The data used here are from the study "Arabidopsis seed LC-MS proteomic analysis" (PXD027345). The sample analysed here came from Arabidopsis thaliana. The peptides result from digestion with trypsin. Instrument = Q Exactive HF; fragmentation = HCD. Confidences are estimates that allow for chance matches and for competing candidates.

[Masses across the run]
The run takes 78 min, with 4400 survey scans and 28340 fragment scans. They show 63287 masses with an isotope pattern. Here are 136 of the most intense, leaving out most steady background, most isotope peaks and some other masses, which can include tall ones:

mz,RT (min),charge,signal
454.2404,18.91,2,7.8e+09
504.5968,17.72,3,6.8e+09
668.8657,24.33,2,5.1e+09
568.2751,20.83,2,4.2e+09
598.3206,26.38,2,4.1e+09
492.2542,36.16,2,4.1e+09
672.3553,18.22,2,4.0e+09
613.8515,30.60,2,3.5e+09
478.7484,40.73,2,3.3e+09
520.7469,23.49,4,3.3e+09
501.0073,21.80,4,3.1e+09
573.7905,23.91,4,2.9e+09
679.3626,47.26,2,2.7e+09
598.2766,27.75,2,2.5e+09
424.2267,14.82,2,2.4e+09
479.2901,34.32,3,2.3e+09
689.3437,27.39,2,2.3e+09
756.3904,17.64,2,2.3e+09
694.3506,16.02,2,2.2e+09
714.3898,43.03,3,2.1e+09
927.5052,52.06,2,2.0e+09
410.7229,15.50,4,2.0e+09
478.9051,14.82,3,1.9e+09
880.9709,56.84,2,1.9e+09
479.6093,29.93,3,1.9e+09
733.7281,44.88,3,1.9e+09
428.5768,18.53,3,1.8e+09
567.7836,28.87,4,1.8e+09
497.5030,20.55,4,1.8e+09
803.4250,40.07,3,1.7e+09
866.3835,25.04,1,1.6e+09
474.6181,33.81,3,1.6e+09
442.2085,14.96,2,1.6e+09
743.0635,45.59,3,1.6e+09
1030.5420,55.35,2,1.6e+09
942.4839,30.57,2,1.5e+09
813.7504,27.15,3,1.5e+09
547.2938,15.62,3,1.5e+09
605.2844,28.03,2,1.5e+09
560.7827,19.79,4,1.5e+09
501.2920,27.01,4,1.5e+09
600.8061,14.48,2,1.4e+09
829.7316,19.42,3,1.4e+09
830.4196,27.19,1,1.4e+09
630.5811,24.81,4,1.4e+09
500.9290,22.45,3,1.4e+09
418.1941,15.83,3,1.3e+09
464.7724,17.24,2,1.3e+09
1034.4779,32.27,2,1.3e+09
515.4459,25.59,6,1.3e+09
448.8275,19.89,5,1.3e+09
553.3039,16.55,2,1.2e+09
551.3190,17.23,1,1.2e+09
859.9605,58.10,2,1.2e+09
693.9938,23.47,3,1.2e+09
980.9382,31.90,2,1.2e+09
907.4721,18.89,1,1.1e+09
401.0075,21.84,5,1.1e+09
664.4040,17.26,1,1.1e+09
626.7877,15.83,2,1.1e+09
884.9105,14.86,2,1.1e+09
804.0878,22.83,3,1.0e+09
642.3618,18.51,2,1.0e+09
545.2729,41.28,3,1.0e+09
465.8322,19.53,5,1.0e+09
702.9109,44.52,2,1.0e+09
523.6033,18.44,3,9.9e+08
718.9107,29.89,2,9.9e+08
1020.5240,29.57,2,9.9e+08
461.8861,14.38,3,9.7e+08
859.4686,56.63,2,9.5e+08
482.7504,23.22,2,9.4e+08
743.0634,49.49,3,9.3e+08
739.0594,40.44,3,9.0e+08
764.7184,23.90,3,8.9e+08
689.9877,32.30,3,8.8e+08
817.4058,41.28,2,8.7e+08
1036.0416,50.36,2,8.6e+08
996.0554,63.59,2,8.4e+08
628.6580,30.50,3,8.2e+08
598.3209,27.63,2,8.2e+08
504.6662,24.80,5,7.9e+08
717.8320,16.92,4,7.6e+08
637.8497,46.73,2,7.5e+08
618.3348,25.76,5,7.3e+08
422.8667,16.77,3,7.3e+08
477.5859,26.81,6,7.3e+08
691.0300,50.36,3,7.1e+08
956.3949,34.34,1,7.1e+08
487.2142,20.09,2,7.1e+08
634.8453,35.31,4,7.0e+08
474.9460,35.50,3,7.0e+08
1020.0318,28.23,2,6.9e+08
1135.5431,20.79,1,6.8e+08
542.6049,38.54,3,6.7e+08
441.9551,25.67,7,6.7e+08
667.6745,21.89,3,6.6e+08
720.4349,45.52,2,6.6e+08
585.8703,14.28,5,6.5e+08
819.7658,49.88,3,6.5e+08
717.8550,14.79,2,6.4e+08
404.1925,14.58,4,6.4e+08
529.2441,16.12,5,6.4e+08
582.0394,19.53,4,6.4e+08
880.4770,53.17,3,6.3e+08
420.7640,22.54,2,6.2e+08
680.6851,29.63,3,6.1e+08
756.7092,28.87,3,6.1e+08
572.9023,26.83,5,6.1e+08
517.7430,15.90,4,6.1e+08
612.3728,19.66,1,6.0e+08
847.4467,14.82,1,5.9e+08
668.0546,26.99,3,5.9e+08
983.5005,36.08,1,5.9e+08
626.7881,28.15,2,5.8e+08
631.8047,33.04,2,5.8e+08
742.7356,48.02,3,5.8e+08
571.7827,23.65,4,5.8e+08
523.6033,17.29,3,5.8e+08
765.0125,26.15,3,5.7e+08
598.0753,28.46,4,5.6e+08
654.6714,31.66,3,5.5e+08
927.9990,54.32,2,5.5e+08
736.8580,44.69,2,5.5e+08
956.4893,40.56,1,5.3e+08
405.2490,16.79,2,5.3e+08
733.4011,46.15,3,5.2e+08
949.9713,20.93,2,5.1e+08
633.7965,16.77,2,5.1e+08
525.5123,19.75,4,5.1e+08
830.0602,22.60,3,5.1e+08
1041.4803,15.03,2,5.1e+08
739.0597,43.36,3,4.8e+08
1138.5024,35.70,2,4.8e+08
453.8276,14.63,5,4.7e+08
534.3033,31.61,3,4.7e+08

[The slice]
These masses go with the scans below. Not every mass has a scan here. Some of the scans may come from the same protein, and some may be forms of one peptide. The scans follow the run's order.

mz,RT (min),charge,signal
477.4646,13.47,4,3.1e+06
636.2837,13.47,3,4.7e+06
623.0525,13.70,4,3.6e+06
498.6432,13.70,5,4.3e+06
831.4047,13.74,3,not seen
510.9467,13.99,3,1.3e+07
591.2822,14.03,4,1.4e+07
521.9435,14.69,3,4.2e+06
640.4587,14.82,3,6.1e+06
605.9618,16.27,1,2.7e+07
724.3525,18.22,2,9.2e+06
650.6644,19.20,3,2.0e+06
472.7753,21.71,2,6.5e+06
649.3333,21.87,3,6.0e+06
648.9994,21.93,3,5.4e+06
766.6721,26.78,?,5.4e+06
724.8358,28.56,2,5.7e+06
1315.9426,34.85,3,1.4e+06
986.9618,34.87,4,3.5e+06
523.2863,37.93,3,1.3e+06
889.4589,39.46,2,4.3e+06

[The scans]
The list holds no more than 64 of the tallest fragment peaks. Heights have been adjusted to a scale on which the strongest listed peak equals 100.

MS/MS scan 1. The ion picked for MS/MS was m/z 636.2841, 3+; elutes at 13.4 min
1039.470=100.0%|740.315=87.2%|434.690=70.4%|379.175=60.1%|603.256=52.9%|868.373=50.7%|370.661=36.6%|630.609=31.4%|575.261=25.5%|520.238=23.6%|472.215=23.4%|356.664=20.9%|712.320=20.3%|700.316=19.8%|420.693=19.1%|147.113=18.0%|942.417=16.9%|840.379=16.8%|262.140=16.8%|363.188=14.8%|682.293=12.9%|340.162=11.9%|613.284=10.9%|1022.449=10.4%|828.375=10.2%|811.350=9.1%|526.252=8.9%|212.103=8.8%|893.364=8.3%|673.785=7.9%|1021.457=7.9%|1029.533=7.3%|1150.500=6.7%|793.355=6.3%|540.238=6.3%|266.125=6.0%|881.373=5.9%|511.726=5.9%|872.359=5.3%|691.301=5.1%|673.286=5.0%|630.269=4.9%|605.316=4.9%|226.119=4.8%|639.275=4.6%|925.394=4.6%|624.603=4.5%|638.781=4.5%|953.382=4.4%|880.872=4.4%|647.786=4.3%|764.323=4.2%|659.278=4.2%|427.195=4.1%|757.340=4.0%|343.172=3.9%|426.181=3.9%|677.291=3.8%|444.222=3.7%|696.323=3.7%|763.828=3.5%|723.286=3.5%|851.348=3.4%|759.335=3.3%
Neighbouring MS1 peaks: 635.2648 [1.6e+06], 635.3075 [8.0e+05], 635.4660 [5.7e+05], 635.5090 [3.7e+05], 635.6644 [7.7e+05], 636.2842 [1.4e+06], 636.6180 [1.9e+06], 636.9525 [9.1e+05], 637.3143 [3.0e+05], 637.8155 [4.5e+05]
Identified fragments: 147.113: y1 +K | 262.140: y2 +D | 363.188: y3 +T | 526.252: y4 +Y | 613.284: y5 +S | 700.316: y6 +S | 828.375: y7 +Q | 942.417: y8 +N | 1039.470: y9 +P | 520.238: y9++ | 343.172: b3 +RGE | 472.215: b4 +E | 603.256: b5 +M | 740.315: b6 +H | 370.661: b6++ | 868.373: b7 +Q | 434.690: b7++ | 540.238: b9++ +PN | 647.786: b11++ +QS | 691.301: b12++ +S | 880.872: b15++ +YTD | 811.350: y7-NH3 | 925.394: y8-NH3 | 1021.457: y9-H2O | 1022.449: y9-NH3 | 511.726: y9-NH3++ | 1150.500: y10-NH3 | 575.261: y10-H2O++ | 723.286: b6-NH3 | 851.348: b7-NH3 | 426.181: b7-NH3++ | 638.781: b11-H2O++ | 639.275: b11-NH3++ | 763.828: b13-H2O++ | 764.323: b13-NH3++ | 872.359: b15-NH3++ | 444.222: a4 | 712.320: a6 | 840.379: a7 | 630.609: p-NH3+++ | 212.103: internal-PN | 226.119: internal-QP | 266.125: internal-HQ | 340.162: internal-QPN | 427.195: internal-PNQS | 677.291: internal-PNQSSY | 881.373: b15++ isotope
Hits:
1. RGEEMHQPNQSSYTDK	0.99
From: Uncharacterized protein M7J2.50 (M7J2.50, O65604)

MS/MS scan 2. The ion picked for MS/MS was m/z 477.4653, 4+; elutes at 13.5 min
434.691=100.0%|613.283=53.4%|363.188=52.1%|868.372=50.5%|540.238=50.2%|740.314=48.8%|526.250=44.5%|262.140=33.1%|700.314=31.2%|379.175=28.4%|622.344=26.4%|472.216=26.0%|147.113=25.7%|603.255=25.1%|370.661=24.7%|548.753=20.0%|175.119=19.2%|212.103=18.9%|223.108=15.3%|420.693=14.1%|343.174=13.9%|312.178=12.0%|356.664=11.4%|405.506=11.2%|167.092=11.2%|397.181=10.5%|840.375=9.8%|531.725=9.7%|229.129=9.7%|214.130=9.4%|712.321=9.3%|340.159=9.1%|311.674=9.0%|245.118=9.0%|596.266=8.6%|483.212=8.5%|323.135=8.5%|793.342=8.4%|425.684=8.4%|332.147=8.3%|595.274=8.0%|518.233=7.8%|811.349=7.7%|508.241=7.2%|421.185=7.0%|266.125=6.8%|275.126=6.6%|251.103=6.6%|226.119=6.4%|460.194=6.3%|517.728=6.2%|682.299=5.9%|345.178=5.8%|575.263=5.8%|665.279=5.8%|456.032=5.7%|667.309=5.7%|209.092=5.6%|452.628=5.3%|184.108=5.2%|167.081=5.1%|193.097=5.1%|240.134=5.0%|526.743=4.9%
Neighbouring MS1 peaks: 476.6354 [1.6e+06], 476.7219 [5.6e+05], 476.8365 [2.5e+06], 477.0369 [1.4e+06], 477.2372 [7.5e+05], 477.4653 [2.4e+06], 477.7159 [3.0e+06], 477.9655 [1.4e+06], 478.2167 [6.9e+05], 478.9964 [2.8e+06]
Same neutral mass as scan 1, at another charge and at about the same time. Shared peaks include scan 1's b7++, b9++, y1, y2, y3, y4, y5 and y6.
Identified fragments: 147.113: y1 +K | 262.140: y2 +D | 363.188: y3 +T | 526.250: y4 +Y | 613.283: y5 +S | 700.314: y6 +S | 214.130: b2 +RG | 343.174: b3 +E | 472.216: b4 +E | 603.255: b5 +M | 740.314: b6 +H | 370.661: b6++ | 868.372: b7 +Q | 434.691: b7++ | 483.212: b8++ +P | 540.238: b9++ +N | 345.178: y3-H2O | 508.241: y4-H2O | 595.274: y5-H2O | 682.299: y6-H2O | 811.349: y7-NH3 | 575.263: y10-H2O++ | 425.684: b7-H2O++ | 531.725: b9-NH3++ | 712.321: a6 | 840.375: a7 | 184.108: internal-PN-CO | 212.103: internal-PN | 223.108: internal-SY-CO | 226.119: internal-QP | 251.103: internal-SY | 266.125: internal-HQ | 340.159: internal-QPN
Hits:
1. RGEEMHQPNQSSYTDK	0.99
From: Uncharacterized protein M7J2.50 (M7J2.50, O65604)

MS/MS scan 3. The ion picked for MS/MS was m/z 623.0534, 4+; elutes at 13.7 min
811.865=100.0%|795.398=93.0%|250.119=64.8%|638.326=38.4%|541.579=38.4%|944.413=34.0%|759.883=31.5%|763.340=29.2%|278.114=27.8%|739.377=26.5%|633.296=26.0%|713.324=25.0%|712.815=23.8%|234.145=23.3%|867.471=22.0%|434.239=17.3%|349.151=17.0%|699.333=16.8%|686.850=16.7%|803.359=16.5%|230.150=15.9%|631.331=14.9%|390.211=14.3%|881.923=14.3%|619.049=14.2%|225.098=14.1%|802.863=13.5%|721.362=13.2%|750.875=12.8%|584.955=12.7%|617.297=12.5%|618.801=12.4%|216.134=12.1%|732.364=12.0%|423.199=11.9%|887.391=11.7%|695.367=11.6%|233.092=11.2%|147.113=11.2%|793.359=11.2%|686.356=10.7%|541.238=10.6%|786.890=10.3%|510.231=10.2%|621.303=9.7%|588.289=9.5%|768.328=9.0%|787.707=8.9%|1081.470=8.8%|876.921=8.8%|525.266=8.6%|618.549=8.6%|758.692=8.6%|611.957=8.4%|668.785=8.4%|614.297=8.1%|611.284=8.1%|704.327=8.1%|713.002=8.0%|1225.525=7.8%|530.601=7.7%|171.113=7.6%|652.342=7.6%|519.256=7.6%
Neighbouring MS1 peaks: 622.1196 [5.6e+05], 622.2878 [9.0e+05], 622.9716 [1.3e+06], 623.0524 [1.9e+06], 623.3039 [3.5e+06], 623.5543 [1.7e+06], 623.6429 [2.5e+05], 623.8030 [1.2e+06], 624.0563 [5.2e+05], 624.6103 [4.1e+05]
Identified fragments: 147.113: y1 +K | 234.145: y2 +S | 525.266: y4 +YQ | 699.333: y6 +SS | 887.391: y8 +GM | 944.413: y9 +G | 1081.470: y10 +H | 541.238: y10++ | 1225.525: y12 +GS | 712.815: y14++ +AQ | 763.340: y15++ +T | 811.865: y16++ +P | 541.579: y16+++ | 713.002: y21+++ | 758.692: y22+++ +H | 787.707: y23+++ +S | 216.134: b2 +KS | 638.326: b6 | 739.377: b7 +T | 867.471: b8 +K | 434.239: b8++ | 668.785: y13-NH3++ | 802.863: y16-H2O++ | 803.359: y16-NH3++ | 621.303: b6-NH3 | 721.362: b7-H2O | 652.342: b13-H2O++ | 618.549: p-H2O++++ | 618.801: p-NH3++++ | 171.113: internal-GL | 225.098: internal-SH | 230.150: internal-TK | 423.199: internal-HGLD | 619.049: p-NH3++++ isotope
Hits:
1. KSHGLDTKPTAQGSHGGMSSYQSK	0.99
From: Uncharacterized protein M7J2.50 (M7J2.50, O65604)

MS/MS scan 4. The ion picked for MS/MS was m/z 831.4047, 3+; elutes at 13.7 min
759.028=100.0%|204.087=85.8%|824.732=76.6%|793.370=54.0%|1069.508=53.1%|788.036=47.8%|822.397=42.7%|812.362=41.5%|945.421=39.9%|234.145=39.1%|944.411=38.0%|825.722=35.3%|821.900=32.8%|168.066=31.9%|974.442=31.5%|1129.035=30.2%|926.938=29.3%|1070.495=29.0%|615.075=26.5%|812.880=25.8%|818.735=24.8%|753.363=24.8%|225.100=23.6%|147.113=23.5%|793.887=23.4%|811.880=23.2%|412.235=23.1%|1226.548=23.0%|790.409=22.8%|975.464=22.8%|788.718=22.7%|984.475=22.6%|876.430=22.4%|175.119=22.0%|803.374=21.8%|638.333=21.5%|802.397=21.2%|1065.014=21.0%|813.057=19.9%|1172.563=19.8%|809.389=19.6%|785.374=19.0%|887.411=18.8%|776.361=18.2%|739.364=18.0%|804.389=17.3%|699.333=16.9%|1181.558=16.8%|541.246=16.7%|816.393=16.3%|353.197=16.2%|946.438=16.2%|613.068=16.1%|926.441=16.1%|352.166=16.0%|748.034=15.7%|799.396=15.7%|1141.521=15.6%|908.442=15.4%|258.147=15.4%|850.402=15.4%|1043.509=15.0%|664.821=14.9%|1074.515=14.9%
Identified fragments: 147.113: y1 +K | 234.145: y2 +S | 699.333: y6 | 944.411: y9 +GGM | 541.246: y10++ +H | 812.362: y16++ | 926.938: y18++ +TK | 1069.508: y21++ +GLD | 759.028: y22+++ +H | 1181.558: y23++ +S | 788.036: y23+++ | 353.197: b3 +KSH | 638.333: b6 +GLD | 739.364: b7 +T | 802.397: b16++ | 1065.014: b21++ | 1129.035: b22++ +Q | 1172.563: b23++ +S | 803.374: y16-H2O++ | 793.887: b16-NH3++ | 821.900: b17-H2O++ | 822.397: b17-NH3++ | 887.411: b18-H2O++ | 974.442: b20-H2O++ | 824.732: p-H2O+++ | 945.421: y9 isotope
Hits:
1. KSHGLDTKPTAQ[+0.9840]GSHGGMSSYQSK picked at isotope +2	0.50
2. KSHGLDTKPTAQGSHGGMSSYQSK picked at isotope +3	0.40
Deamidation and a 13C precursor both add about 1 Da.
From: Uncharacterized protein M7J2.50 (M7J2.50, O65604)

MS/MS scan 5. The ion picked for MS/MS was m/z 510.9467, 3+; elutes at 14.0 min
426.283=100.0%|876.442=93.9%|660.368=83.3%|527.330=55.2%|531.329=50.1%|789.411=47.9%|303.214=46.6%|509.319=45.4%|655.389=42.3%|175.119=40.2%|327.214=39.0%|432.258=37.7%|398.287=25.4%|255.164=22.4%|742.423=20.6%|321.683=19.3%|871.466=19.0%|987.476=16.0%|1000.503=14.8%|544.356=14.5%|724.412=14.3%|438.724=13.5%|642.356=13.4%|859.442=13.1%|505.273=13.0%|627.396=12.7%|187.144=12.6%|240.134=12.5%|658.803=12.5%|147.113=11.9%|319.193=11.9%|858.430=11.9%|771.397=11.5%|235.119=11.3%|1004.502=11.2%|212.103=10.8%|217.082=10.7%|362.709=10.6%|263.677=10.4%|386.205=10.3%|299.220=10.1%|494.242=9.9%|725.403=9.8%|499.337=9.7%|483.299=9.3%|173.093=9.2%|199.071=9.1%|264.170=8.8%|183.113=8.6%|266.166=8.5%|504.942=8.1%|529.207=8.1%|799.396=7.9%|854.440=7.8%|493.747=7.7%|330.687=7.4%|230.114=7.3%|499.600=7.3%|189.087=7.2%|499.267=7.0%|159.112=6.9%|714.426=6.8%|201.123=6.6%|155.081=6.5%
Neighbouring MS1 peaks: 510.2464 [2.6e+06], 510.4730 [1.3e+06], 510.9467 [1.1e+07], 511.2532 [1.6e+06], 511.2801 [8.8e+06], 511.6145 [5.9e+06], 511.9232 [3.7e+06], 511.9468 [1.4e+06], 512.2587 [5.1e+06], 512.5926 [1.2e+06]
Identified fragments: 175.119: y1 +R | 303.214: y2 +K | 432.258: y3 +E | 531.329: y4 +V | 266.166: y4++ | 660.368: y5 +E | 330.687: y5++ | 789.411: y6 +E | 876.442: y7 +S | 438.724: y7++ | 1004.502: y8 +Q | 327.214: b3 +RGI | 426.283: b4 +V | 527.330: b5 +T | 264.170: b5++ | 655.389: b6 +Q | 742.423: b7 +S | 871.466: b8 +E | 1000.503: b9 +E | 642.356: y5-H2O | 321.683: y5-H2O++ | 771.397: y6-H2O | 386.205: y6-H2O++ | 858.430: y7-H2O | 987.476: y8-NH3 | 493.747: y8-H2O++ | 494.242: y8-NH3++ | 509.319: b5-H2O | 255.164: b5-H2O++ | 319.193: b6-H2O++ | 724.412: b7-H2O | 725.403: b7-NH3 | 362.709: b7-H2O++ | 854.440: b8-NH3 | 299.220: a3 | 398.287: a4 | 499.337: a5 | 627.396: a6 | 714.426: a7 | 504.942: p-H2O+++ | 505.273: p-NH3+++ | 183.113: internal-VT-H2O | 189.087: internal-SE-CO | 199.071: internal-SE-H2O | 201.123: internal-VT | 212.103: internal-TQ-H2O | 217.082: internal-SE | 230.114: internal-TQ
Hits:
1. RGIVTQSEEVEKR	0.99
From: Uncharacterized protein M7J2.50 (M7J2.50, O65604)

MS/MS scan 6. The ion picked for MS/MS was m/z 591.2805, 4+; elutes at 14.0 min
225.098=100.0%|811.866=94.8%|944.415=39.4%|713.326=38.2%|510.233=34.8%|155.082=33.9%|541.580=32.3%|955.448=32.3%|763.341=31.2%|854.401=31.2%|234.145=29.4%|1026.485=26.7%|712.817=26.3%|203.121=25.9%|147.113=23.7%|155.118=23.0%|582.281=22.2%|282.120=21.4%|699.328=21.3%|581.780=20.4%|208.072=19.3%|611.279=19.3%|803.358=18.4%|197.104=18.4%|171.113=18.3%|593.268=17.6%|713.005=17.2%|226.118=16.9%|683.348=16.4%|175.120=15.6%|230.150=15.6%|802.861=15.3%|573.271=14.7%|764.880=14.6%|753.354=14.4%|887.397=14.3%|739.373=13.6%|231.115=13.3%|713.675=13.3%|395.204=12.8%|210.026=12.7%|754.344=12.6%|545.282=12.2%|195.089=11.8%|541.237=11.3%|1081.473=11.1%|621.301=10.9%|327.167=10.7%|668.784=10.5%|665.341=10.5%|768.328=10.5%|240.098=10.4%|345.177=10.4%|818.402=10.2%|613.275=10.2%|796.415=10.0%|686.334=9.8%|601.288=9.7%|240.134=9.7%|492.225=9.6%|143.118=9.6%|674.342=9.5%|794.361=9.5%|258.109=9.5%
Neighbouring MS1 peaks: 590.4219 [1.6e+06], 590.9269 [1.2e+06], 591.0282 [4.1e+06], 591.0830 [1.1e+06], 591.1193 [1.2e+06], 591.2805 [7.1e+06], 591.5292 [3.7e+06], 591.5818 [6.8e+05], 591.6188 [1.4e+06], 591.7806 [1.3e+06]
Identified fragments: 147.113: y1 +K | 234.145: y2 +S | 699.328: y6 | 887.397: y8 +GM | 944.415: y9 +G | 1081.473: y10 +H | 541.237: y10++ | 712.817: y14++ | 763.341: y15++ +T | 811.866: y16++ +P | 541.580: y16+++ | 713.005: y21+++ | 225.098: b2 +SH | 282.120: b3 +G | 395.204: b4 +L | 510.233: b5 +D | 611.279: b6 +T | 739.373: b7 +K | 345.177: y3-NH3 | 668.784: y13-NH3++ | 802.861: y16-H2O++ | 803.358: y16-NH3++ | 492.225: b5-H2O | 593.268: b6-H2O | 197.104: a2 | 143.118: internal-GL-CO | 171.113: internal-GL | 195.089: internal-HG | 230.150: internal-TK
Hits:
1. SHGLDTKPTAQGSHGGMSSYQSK picked at isotope +1	0.99
From: Uncharacterized protein M7J2.50 (M7J2.50, O65604)

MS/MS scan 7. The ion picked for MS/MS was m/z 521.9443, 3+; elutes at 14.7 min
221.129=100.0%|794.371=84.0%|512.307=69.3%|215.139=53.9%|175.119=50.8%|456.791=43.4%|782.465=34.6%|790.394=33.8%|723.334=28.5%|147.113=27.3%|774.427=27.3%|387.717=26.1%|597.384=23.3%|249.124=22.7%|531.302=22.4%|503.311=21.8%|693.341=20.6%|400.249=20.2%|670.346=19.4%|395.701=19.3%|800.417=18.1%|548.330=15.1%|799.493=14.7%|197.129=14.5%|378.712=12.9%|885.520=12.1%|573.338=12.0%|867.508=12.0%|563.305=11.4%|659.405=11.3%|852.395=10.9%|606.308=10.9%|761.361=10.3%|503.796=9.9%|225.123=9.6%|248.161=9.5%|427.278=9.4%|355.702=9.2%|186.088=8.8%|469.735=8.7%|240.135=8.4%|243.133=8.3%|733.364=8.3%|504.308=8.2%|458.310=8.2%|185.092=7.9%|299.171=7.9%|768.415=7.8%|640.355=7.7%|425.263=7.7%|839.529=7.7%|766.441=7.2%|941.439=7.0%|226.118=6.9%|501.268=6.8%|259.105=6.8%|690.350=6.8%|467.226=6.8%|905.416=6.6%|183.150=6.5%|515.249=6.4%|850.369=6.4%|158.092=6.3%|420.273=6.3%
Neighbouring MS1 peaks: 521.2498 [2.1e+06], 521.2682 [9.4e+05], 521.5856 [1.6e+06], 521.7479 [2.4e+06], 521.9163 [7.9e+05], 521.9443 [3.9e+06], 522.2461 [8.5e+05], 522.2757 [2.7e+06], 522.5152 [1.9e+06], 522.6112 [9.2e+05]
Identified fragments: 147.113: y1 +K | 248.161: y2 +T | 606.308: y6 | 693.341: y7 +S | 790.394: y8 +P | 395.701: y8++ | 905.416: y9 +D | 531.302: b5 | 659.405: b6 +K | 774.427: b7 +D | 387.717: b7++ | 501.268: y5-H2O | 378.712: b7-H2O++ | 503.311: a5
Hits:
1. RLGGFKDPSSEAATK	0.99
From: Uncharacterized protein M7J2.50 (M7J2.50, O65604)

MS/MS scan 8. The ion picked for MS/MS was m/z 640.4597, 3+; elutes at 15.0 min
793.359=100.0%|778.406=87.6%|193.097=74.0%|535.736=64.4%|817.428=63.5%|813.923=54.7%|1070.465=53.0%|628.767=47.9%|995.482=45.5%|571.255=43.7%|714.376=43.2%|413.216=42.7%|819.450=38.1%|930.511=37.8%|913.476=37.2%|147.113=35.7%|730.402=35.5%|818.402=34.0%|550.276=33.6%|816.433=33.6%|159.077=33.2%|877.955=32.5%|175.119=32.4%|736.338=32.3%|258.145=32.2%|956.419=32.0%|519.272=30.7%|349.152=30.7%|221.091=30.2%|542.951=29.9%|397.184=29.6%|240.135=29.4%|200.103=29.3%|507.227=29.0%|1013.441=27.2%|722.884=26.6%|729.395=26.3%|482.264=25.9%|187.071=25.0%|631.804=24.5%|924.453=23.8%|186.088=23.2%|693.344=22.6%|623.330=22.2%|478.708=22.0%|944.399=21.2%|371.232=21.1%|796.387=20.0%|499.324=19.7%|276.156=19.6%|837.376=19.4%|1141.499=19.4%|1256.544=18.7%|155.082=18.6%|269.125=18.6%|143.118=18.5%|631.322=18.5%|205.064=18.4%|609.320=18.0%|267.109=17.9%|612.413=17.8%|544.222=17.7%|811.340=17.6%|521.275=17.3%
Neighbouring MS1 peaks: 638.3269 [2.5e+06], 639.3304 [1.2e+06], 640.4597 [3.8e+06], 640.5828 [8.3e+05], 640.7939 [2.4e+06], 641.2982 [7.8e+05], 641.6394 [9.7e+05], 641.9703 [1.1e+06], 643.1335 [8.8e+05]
Identified fragments: nothing assigned
Hits: unidentified

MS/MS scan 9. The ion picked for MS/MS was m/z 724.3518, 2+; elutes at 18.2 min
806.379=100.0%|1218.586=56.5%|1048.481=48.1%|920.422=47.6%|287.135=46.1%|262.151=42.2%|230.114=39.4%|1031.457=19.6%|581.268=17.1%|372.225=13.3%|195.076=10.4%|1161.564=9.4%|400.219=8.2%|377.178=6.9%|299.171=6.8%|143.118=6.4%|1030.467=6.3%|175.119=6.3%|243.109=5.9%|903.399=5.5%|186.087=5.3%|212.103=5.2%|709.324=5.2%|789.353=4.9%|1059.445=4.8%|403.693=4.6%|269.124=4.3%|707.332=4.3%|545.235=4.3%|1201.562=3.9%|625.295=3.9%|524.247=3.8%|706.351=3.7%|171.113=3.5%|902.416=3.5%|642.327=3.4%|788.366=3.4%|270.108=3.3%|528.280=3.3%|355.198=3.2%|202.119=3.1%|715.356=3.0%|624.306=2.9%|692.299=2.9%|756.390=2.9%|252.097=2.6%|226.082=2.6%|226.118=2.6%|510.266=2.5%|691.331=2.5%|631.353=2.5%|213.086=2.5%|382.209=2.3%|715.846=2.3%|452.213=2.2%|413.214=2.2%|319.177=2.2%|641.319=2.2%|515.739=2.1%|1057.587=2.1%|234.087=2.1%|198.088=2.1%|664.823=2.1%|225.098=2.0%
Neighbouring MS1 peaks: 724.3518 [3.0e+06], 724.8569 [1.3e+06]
Identified fragments: 175.119: y1 +R | 262.151: y2 +S | 377.178: y3 +D | 524.247: y4 +F | 581.268: y5 +G | 709.324: y6 +Q | 806.379: y7 +P | 403.693: y7++ | 920.422: y8 +N | 1048.481: y9 +Q | 1161.564: y10 +I | 1218.586: y11 +G | 230.114: b2 +TQ | 287.135: b3 +G | 400.219: b4 +I | 528.280: b5 +Q | 642.327: b6 +N | 692.299: y6-NH3 | 788.366: y7-H2O | 789.353: y7-NH3 | 902.416: y8-H2O | 903.399: y8-NH3 | 1030.467: y9-H2O | 1031.457: y9-NH3 | 515.739: y9-H2O++ | 1201.562: y11-NH3 | 664.823: y12-H2O++ | 212.103: b2-H2O | 213.086: b2-NH3 | 269.124: b3-H2O | 270.108: b3-NH3 | 382.209: b4-H2O | 510.266: b5-H2O | 624.306: b6-H2O | 625.295: b6-NH3 | 202.119: a2 | 372.225: a4 | 143.118: internal-GI-CO | 171.113: internal-GI | 186.087: internal-QG | 226.118: internal-PQ | 243.109: internal-QN | 299.171: internal-QGI | 413.214: internal-GIQN | 545.235: internal-PQGFD
Hits:
1. TQGIQNPQGFDSR	0.99
From: Uncharacterized protein M7J2.50 (M7J2.50, O65604)

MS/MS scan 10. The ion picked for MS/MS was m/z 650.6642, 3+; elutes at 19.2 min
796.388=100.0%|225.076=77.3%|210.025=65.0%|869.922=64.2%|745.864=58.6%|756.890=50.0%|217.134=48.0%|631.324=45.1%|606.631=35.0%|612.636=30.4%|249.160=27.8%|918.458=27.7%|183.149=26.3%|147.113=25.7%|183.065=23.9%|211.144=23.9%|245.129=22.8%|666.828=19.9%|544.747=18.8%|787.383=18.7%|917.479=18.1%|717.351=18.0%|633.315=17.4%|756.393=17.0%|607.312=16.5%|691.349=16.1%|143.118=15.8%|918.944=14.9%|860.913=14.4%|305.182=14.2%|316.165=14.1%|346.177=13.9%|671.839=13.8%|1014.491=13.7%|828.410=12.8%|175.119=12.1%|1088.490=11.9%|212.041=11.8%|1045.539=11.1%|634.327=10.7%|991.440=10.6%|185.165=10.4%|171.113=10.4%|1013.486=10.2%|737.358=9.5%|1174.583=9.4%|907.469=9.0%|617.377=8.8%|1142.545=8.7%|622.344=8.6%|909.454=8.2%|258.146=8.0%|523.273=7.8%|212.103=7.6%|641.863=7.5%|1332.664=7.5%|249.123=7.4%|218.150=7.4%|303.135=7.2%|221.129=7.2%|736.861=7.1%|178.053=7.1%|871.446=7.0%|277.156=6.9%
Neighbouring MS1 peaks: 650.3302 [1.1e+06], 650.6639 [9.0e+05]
Identified fragments: 147.113: y1 +K | 218.150: y2 +A | 305.182: y3 +S | 617.377: y6 +RGV | 917.479: y9 +GQD | 1045.539: y10 +Q | 523.273: y10++ | 1174.583: y11 +E | 666.828: y13++ +GT | 717.351: y14++ +T | 745.864: y15++ +G | 796.388: y16++ +T | 869.922: y17++ +F | 612.636: y18+++ +P | 211.144: b2 +LP | 736.861: y15-H2O++ | 787.383: y16-H2O++ | 860.913: y17-H2O++ | 1014.491: b10-H2O | 183.149: a2 | 217.134: internal-PF-CO | 221.129: internal-FT-CO | 245.129: internal-PF | 249.123: internal-FT | 258.146: internal-VSA | 346.177: internal-PFT | 737.358: y15-H2O++ isotope
Hits:
1. LPFTGTGTEQGQDRGVSAK picked at isotope +1	0.99
From: Uncharacterized protein M7J2.50 (M7J2.50, O65604)

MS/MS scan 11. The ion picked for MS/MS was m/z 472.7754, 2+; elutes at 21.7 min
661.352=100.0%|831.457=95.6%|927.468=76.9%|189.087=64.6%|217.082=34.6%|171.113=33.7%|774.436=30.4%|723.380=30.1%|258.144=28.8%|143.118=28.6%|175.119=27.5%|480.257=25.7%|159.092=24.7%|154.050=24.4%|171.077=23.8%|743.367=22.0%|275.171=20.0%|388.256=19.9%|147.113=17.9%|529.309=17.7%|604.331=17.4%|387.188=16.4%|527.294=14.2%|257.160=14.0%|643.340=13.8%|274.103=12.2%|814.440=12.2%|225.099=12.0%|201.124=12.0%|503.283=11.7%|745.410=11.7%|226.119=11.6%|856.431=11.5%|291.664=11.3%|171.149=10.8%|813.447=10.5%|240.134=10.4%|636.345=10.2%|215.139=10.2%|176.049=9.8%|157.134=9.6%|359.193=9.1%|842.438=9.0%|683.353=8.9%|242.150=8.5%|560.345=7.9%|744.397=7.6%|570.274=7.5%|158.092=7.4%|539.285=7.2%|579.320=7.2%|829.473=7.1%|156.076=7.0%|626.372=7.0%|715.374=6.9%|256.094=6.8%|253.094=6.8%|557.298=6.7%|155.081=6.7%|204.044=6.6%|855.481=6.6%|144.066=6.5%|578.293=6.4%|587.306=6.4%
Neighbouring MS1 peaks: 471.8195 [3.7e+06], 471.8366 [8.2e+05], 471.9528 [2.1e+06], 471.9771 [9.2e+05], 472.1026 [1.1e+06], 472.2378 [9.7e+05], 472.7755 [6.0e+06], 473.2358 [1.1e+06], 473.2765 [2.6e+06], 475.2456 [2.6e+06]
Identified fragments: 147.113: y1 +K | 275.171: y2 +Q | 388.256: y3 +L | 503.283: y4 +D | 604.331: y5 +T | 661.352: y6 +G | 774.436: y7 +L | 831.457: y8 +G | 171.113: b2 +LG | 557.298: b6 | 257.160: y2-H2O | 258.144: y2-NH3 | 587.306: y5-NH3 | 643.340: y6-H2O | 813.447: y8-H2O | 539.285: b6-H2O | 143.118: a2 | 256.094: internal-GTD-H2O | 274.103: internal-GTD | 387.188: internal-LGTD
Hits:
1. LGLGTDLQK	0.99
From: Uncharacterized protein M7J2.50 (M7J2.50, O65604)

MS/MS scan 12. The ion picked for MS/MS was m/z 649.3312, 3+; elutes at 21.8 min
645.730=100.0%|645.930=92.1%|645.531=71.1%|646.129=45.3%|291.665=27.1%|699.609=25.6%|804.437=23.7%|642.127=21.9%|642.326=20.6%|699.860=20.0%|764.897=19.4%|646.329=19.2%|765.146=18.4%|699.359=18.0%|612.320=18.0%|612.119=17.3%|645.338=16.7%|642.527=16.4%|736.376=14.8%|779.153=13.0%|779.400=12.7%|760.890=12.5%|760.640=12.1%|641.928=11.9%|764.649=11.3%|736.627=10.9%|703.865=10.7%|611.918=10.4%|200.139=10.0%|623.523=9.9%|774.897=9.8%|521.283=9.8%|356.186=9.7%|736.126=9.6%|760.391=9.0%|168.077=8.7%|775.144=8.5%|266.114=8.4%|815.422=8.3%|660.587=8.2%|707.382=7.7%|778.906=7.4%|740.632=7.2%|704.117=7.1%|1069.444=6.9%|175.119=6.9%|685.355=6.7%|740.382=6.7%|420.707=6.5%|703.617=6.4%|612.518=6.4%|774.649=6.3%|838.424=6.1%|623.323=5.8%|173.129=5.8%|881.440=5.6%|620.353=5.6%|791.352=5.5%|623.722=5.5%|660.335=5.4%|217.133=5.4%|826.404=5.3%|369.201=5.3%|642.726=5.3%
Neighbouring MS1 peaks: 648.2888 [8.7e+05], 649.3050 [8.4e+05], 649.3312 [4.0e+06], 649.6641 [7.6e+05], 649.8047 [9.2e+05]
Identified fragments: 175.119: y1 +R | 521.283: y5 | 620.353: y6 +V | 707.382: y7 +S | 804.437: y8 +P | 815.422: y17++ | 173.129: a2
Hits:
1. VTDPTGKGAGEQPSVAAFGR picked at isotope +1	0.90
From: Uncharacterized protein M7J2.50 (M7J2.50, O65604)

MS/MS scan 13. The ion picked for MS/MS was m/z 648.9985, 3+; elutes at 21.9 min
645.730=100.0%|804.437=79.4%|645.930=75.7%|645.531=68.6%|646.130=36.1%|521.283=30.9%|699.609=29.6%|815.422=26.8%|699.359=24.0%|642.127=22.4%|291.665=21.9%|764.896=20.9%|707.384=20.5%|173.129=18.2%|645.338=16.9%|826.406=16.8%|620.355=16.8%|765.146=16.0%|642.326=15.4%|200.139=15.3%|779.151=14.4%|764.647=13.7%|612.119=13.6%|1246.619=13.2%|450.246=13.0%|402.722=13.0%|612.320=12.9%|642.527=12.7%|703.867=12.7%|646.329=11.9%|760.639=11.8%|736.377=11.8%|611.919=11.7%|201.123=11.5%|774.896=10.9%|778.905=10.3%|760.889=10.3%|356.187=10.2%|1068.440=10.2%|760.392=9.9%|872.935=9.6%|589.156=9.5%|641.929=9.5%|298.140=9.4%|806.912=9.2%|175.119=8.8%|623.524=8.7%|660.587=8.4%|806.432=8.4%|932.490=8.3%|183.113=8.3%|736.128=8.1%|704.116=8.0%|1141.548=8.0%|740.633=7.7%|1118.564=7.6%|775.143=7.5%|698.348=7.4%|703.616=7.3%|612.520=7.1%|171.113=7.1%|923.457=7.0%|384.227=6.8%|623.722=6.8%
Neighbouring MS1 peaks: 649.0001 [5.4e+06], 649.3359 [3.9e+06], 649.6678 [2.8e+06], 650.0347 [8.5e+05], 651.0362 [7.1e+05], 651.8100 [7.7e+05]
Identified fragments: 175.119: y1 +R | 450.246: y4 +AFG | 521.283: y5 +A | 620.355: y6 +V | 707.384: y7 +S | 804.437: y8 +P | 402.722: y8++ | 932.490: y9 +Q | 1118.564: y11 +GE | 1246.619: y13 +GA | 815.422: y17++ | 872.935: y18++ +D | 923.457: y19++ +T | 201.123: b2 +VT | 1141.548: b12 | 806.912: y17-NH3++ | 183.113: b2-H2O | 298.140: b3-H2O | 173.129: a2 | 384.227: internal-PTGK
Hits:
1. VTDPTGKGAGEQPSVAAFGR	0.99
From: Uncharacterized protein M7J2.50 (M7J2.50, O65604)

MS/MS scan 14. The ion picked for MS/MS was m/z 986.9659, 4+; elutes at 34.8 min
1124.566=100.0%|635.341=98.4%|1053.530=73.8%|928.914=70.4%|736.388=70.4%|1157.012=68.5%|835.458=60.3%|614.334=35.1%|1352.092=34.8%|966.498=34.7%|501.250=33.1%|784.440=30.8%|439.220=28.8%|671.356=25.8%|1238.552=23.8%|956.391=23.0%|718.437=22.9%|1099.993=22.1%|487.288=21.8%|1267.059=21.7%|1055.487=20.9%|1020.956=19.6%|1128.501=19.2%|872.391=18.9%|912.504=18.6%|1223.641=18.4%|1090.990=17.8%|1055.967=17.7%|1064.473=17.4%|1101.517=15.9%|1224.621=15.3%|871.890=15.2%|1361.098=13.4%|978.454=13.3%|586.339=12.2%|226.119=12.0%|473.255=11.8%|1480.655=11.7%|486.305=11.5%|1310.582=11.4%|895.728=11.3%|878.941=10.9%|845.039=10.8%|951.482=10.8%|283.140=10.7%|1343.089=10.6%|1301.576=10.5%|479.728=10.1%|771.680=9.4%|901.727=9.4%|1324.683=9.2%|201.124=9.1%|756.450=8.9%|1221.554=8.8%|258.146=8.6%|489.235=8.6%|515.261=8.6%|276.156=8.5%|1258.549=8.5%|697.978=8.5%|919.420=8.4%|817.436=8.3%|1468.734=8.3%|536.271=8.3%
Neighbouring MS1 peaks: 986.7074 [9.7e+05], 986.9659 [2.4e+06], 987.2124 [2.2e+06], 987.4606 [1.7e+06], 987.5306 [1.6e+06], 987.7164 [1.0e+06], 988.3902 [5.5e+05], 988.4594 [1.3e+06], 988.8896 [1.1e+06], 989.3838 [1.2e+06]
Identified fragments: 276.156: y2 +EK | 439.220: y3 +Y | 635.341: y5 +PV | 736.388: y6 +T | 835.458: y7 +V | 966.498: y8 +M | 1053.530: y9 +S | 1124.566: y10 +A | 1223.641: y11 +V | 1324.683: y12 +T | 1468.734: y14 +GS | 1101.517: y22++ | 871.890: b17++ | 928.914: b18++ +N | 1020.956: b20++ +PS | 1064.473: b21++ +S | 1099.993: b22++ +A | 1128.501: b23++ +G | 1157.012: b24++ +G | 771.680: b24+++ | 1238.552: b25++ +Y | 1267.059: b26++ +G | 845.039: b26+++ | 1310.582: b27++ +S | 1361.098: b28++ +T | 258.146: y2-H2O | 1221.554: y25-NH3++ | 1055.967: b21-NH3++ | 1090.990: b22-H2O++ | 1301.576: b27-H2O++ | 1352.092: b28-H2O++ | 1480.655: b31-H2O++ | 201.124: internal-TV | 489.235: internal-PVYE | 872.391: b17++ isotope
Hits:
1. LGYSGEGGHENRVEGAENPSSAGGYGSTVASMVTPVYEK picked at isotope +1	0.99
From: Uncharacterized protein M7J2.50 (M7J2.50, O65604)

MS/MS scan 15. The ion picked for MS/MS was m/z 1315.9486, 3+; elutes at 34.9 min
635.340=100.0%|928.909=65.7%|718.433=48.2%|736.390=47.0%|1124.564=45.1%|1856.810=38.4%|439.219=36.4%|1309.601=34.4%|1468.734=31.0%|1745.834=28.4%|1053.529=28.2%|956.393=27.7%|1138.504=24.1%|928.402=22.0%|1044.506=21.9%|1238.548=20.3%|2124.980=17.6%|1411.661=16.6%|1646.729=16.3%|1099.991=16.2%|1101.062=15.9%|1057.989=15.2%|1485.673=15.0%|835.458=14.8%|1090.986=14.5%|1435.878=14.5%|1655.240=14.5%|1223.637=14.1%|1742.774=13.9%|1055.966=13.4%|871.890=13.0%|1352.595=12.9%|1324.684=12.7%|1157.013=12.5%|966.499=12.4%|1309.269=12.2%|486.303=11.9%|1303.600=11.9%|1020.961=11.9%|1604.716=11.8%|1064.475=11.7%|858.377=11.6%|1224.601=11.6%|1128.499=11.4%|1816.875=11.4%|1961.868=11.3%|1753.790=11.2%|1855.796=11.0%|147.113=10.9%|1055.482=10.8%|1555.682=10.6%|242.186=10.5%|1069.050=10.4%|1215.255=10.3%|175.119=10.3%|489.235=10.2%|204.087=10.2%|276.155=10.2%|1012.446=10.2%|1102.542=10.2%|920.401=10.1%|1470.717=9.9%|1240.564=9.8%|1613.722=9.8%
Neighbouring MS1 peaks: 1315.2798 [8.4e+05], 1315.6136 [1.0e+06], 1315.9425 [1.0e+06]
Identified fragments: 147.113: y1 +K | 276.155: y2 +E | 439.219: y3 +Y | 635.340: y5 +PV | 736.390: y6 +T | 835.458: y7 +V | 966.499: y8 +M | 1053.529: y9 +S | 1124.564: y10 +A | 1223.637: y11 +V | 1324.684: y12 +T | 1468.734: y14 +GS | 1745.834: y17 +GGY | 1816.875: y18 +A | 1044.506: y21++ +PSS | 858.377: b9 | 1485.673: b14 | 1613.722: b16 +GA | 1742.774: b17 +E | 871.890: b17++ | 1856.810: b18 +N | 928.909: b18++ | 1020.961: b20++ +PS | 1064.475: b21++ +S | 1099.991: b22++ +A | 1128.499: b23++ +G | 1157.013: b24++ +G | 1238.548: b25++ +Y | 1604.716: b33++ | 1655.240: b34++ +T | 1753.790: y35-NH3++ | 920.401: b18-NH3++ | 1012.446: b20-NH3++ | 1055.966: b21-NH3++ | 1090.986: b22-H2O++ | 1352.595: b28-NH3++ | 1646.729: b34-NH3++ | 1309.269: p-H2O+++ | 1309.601: p-NH3+++ | 489.235: internal-PVYE
Hits:
1. LGYSGEGGHENRVEGAENPSSAGGYGSTVASMVTPVYEK picked at isotope +2	0.99
From: Uncharacterized protein M7J2.50 (M7J2.50, O65604)

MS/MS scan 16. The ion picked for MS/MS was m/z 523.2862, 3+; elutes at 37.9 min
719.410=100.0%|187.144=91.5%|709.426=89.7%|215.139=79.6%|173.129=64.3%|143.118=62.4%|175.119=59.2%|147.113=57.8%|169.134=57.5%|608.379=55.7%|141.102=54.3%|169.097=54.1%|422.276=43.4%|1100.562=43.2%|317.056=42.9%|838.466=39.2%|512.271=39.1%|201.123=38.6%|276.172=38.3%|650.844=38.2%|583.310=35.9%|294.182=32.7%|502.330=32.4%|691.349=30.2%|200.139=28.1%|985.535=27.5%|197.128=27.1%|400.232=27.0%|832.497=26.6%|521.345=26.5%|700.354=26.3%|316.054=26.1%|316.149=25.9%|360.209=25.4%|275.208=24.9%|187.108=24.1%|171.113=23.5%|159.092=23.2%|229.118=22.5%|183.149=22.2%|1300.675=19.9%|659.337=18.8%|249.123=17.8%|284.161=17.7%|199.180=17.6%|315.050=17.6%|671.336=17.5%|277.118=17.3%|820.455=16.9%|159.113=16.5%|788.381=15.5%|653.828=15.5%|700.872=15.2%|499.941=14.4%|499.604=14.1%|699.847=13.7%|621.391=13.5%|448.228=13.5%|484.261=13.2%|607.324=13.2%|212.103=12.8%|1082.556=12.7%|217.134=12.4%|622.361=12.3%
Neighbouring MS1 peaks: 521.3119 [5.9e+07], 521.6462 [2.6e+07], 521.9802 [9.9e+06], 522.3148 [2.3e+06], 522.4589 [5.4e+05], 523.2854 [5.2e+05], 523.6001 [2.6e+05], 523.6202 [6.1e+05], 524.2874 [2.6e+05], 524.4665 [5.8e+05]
Identified fragments: 147.113: y1 +K | 275.208: y2 +K | 422.276: y3 +F | 521.345: y4 +V | 608.379: y5 +S | 709.426: y6 +T | 838.466: y7 +E | 985.535: y8 +F | 1100.562: y9 +D | 607.324: y10++ +L | 1300.675: y11 +S | 650.844: y11++ | 499.604: y13+++ +PV | 169.097: b2 +AP | 583.310: b6 | 820.455: y7-H2O | 1082.556: y9-H2O | 141.102: a2 | 284.161: internal-PVS | 316.149: internal-SLD | 512.271: internal-PVSLD | 659.337: internal-PVSLDF | 499.941: y13+++ isotope
Hits:
1. APVSLDFETSVFKK	0.99
From: Ketol-acid reductoisomerase, chloroplastic (At3g58610, Q05758)

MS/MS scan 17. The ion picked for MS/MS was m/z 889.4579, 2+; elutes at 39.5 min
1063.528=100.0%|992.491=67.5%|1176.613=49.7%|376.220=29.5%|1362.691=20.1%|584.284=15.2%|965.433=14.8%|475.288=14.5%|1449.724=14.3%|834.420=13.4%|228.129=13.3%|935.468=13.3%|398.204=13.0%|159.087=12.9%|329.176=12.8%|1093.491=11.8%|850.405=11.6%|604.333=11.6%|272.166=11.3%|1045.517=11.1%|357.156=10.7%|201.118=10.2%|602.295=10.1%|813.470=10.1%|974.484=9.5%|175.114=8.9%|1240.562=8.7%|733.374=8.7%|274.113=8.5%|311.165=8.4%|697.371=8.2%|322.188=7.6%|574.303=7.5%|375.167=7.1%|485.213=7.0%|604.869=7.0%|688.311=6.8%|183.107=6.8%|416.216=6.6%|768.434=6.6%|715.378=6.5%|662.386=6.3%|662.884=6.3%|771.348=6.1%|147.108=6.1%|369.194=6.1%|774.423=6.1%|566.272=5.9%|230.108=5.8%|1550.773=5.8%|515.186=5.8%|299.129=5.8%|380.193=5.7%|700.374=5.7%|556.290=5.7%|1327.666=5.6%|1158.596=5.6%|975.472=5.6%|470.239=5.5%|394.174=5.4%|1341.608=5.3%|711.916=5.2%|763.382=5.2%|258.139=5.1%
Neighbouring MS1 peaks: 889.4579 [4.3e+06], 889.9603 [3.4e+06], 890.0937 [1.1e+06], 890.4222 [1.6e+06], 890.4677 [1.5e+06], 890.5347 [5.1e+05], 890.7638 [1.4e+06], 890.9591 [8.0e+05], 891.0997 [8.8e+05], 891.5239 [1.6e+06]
Identified fragments: 376.220: y3 +TQK | 475.288: y4 +V | 604.333: y5 +E | 733.374: y6 +E | 834.420: y7 +T | 935.468: y8 +T | 992.491: y9 +G | 1063.528: y10 +A | 1176.613: y11 +I | 1362.691: y12 +W | 1449.724: y13 +S | 1550.773: y14 +T | 416.216: b5 | 602.295: b6 +W | 715.378: b7 +I | 974.484: y9-H2O | 975.472: y9-NH3 | 1158.596: y11-H2O | 398.204: b5-H2O | 584.284: b6-H2O | 697.371: b7-H2O | 574.303: a6 | 357.156: internal-TSW-H2O | 375.167: internal-TSW
Hits:
1. GAVTSWIAGTTEEVTQK	0.99
From: Uncharacterized protein M7J2.50 (M7J2.50, O65604)

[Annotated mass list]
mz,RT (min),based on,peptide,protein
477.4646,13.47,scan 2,RGEEMHQPNQSSYTDK,M7J2.50
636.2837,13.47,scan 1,RGEEMHQPNQSSYTDK,M7J2.50
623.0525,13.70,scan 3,KSHGLDTKPTAQGSHGGMSSYQSK,M7J2.50
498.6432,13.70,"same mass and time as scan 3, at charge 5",KSHGLDTKPTAQGSHGGMSSYQSK,M7J2.50
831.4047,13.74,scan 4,KSHGLDTKPTAQ[+0.9840]GSHGGMSSYQSK picked at isotope +2 (uncertain),M7J2.50
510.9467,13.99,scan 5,RGIVTQSEEVEKR,M7J2.50
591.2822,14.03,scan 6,SHGLDTKPTAQGSHGGMSSYQSK picked at isotope +1,M7J2.50
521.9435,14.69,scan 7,RLGGFKDPSSEAATK,M7J2.50
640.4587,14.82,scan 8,no label,-
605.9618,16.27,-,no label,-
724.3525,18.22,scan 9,TQGIQNPQGFDSR,M7J2.50
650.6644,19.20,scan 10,LPFTGTGTEQGQDRGVSAK picked at isotope +1,M7J2.50
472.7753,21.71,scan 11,LGLGTDLQK,M7J2.50
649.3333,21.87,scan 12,VTDPTGKGAGEQPSVAAFGR picked at isotope +1,M7J2.50
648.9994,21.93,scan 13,VTDPTGKGAGEQPSVAAFGR,M7J2.50
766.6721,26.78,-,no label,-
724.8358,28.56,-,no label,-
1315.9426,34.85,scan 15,LGYSGEGGHENRVEGAENPSSAGGYGSTVASMVTPVYEK picked at isotope +2,M7J2.50
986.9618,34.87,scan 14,LGYSGEGGHENRVEGAENPSSAGGYGSTVASMVTPVYEK picked at isotope +1,M7J2.50
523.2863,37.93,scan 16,APVSLDFETSVFKK,At3g58610
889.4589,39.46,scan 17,GAVTSWIAGTTEEVTQK,M7J2.50

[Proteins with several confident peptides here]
- Scans 1, 2, 3, 4, 5, 6, 7, 9, 10, 11, 12, 13, 14, 15 and 17: 11 peptides of Uncharacterized protein M7J2.50 (M7J2.50, O65604). These scans cover residues 242-294, 359-371, 375-390, 413-451, 463-481, 519-545 and 564-580 of its 627 residues.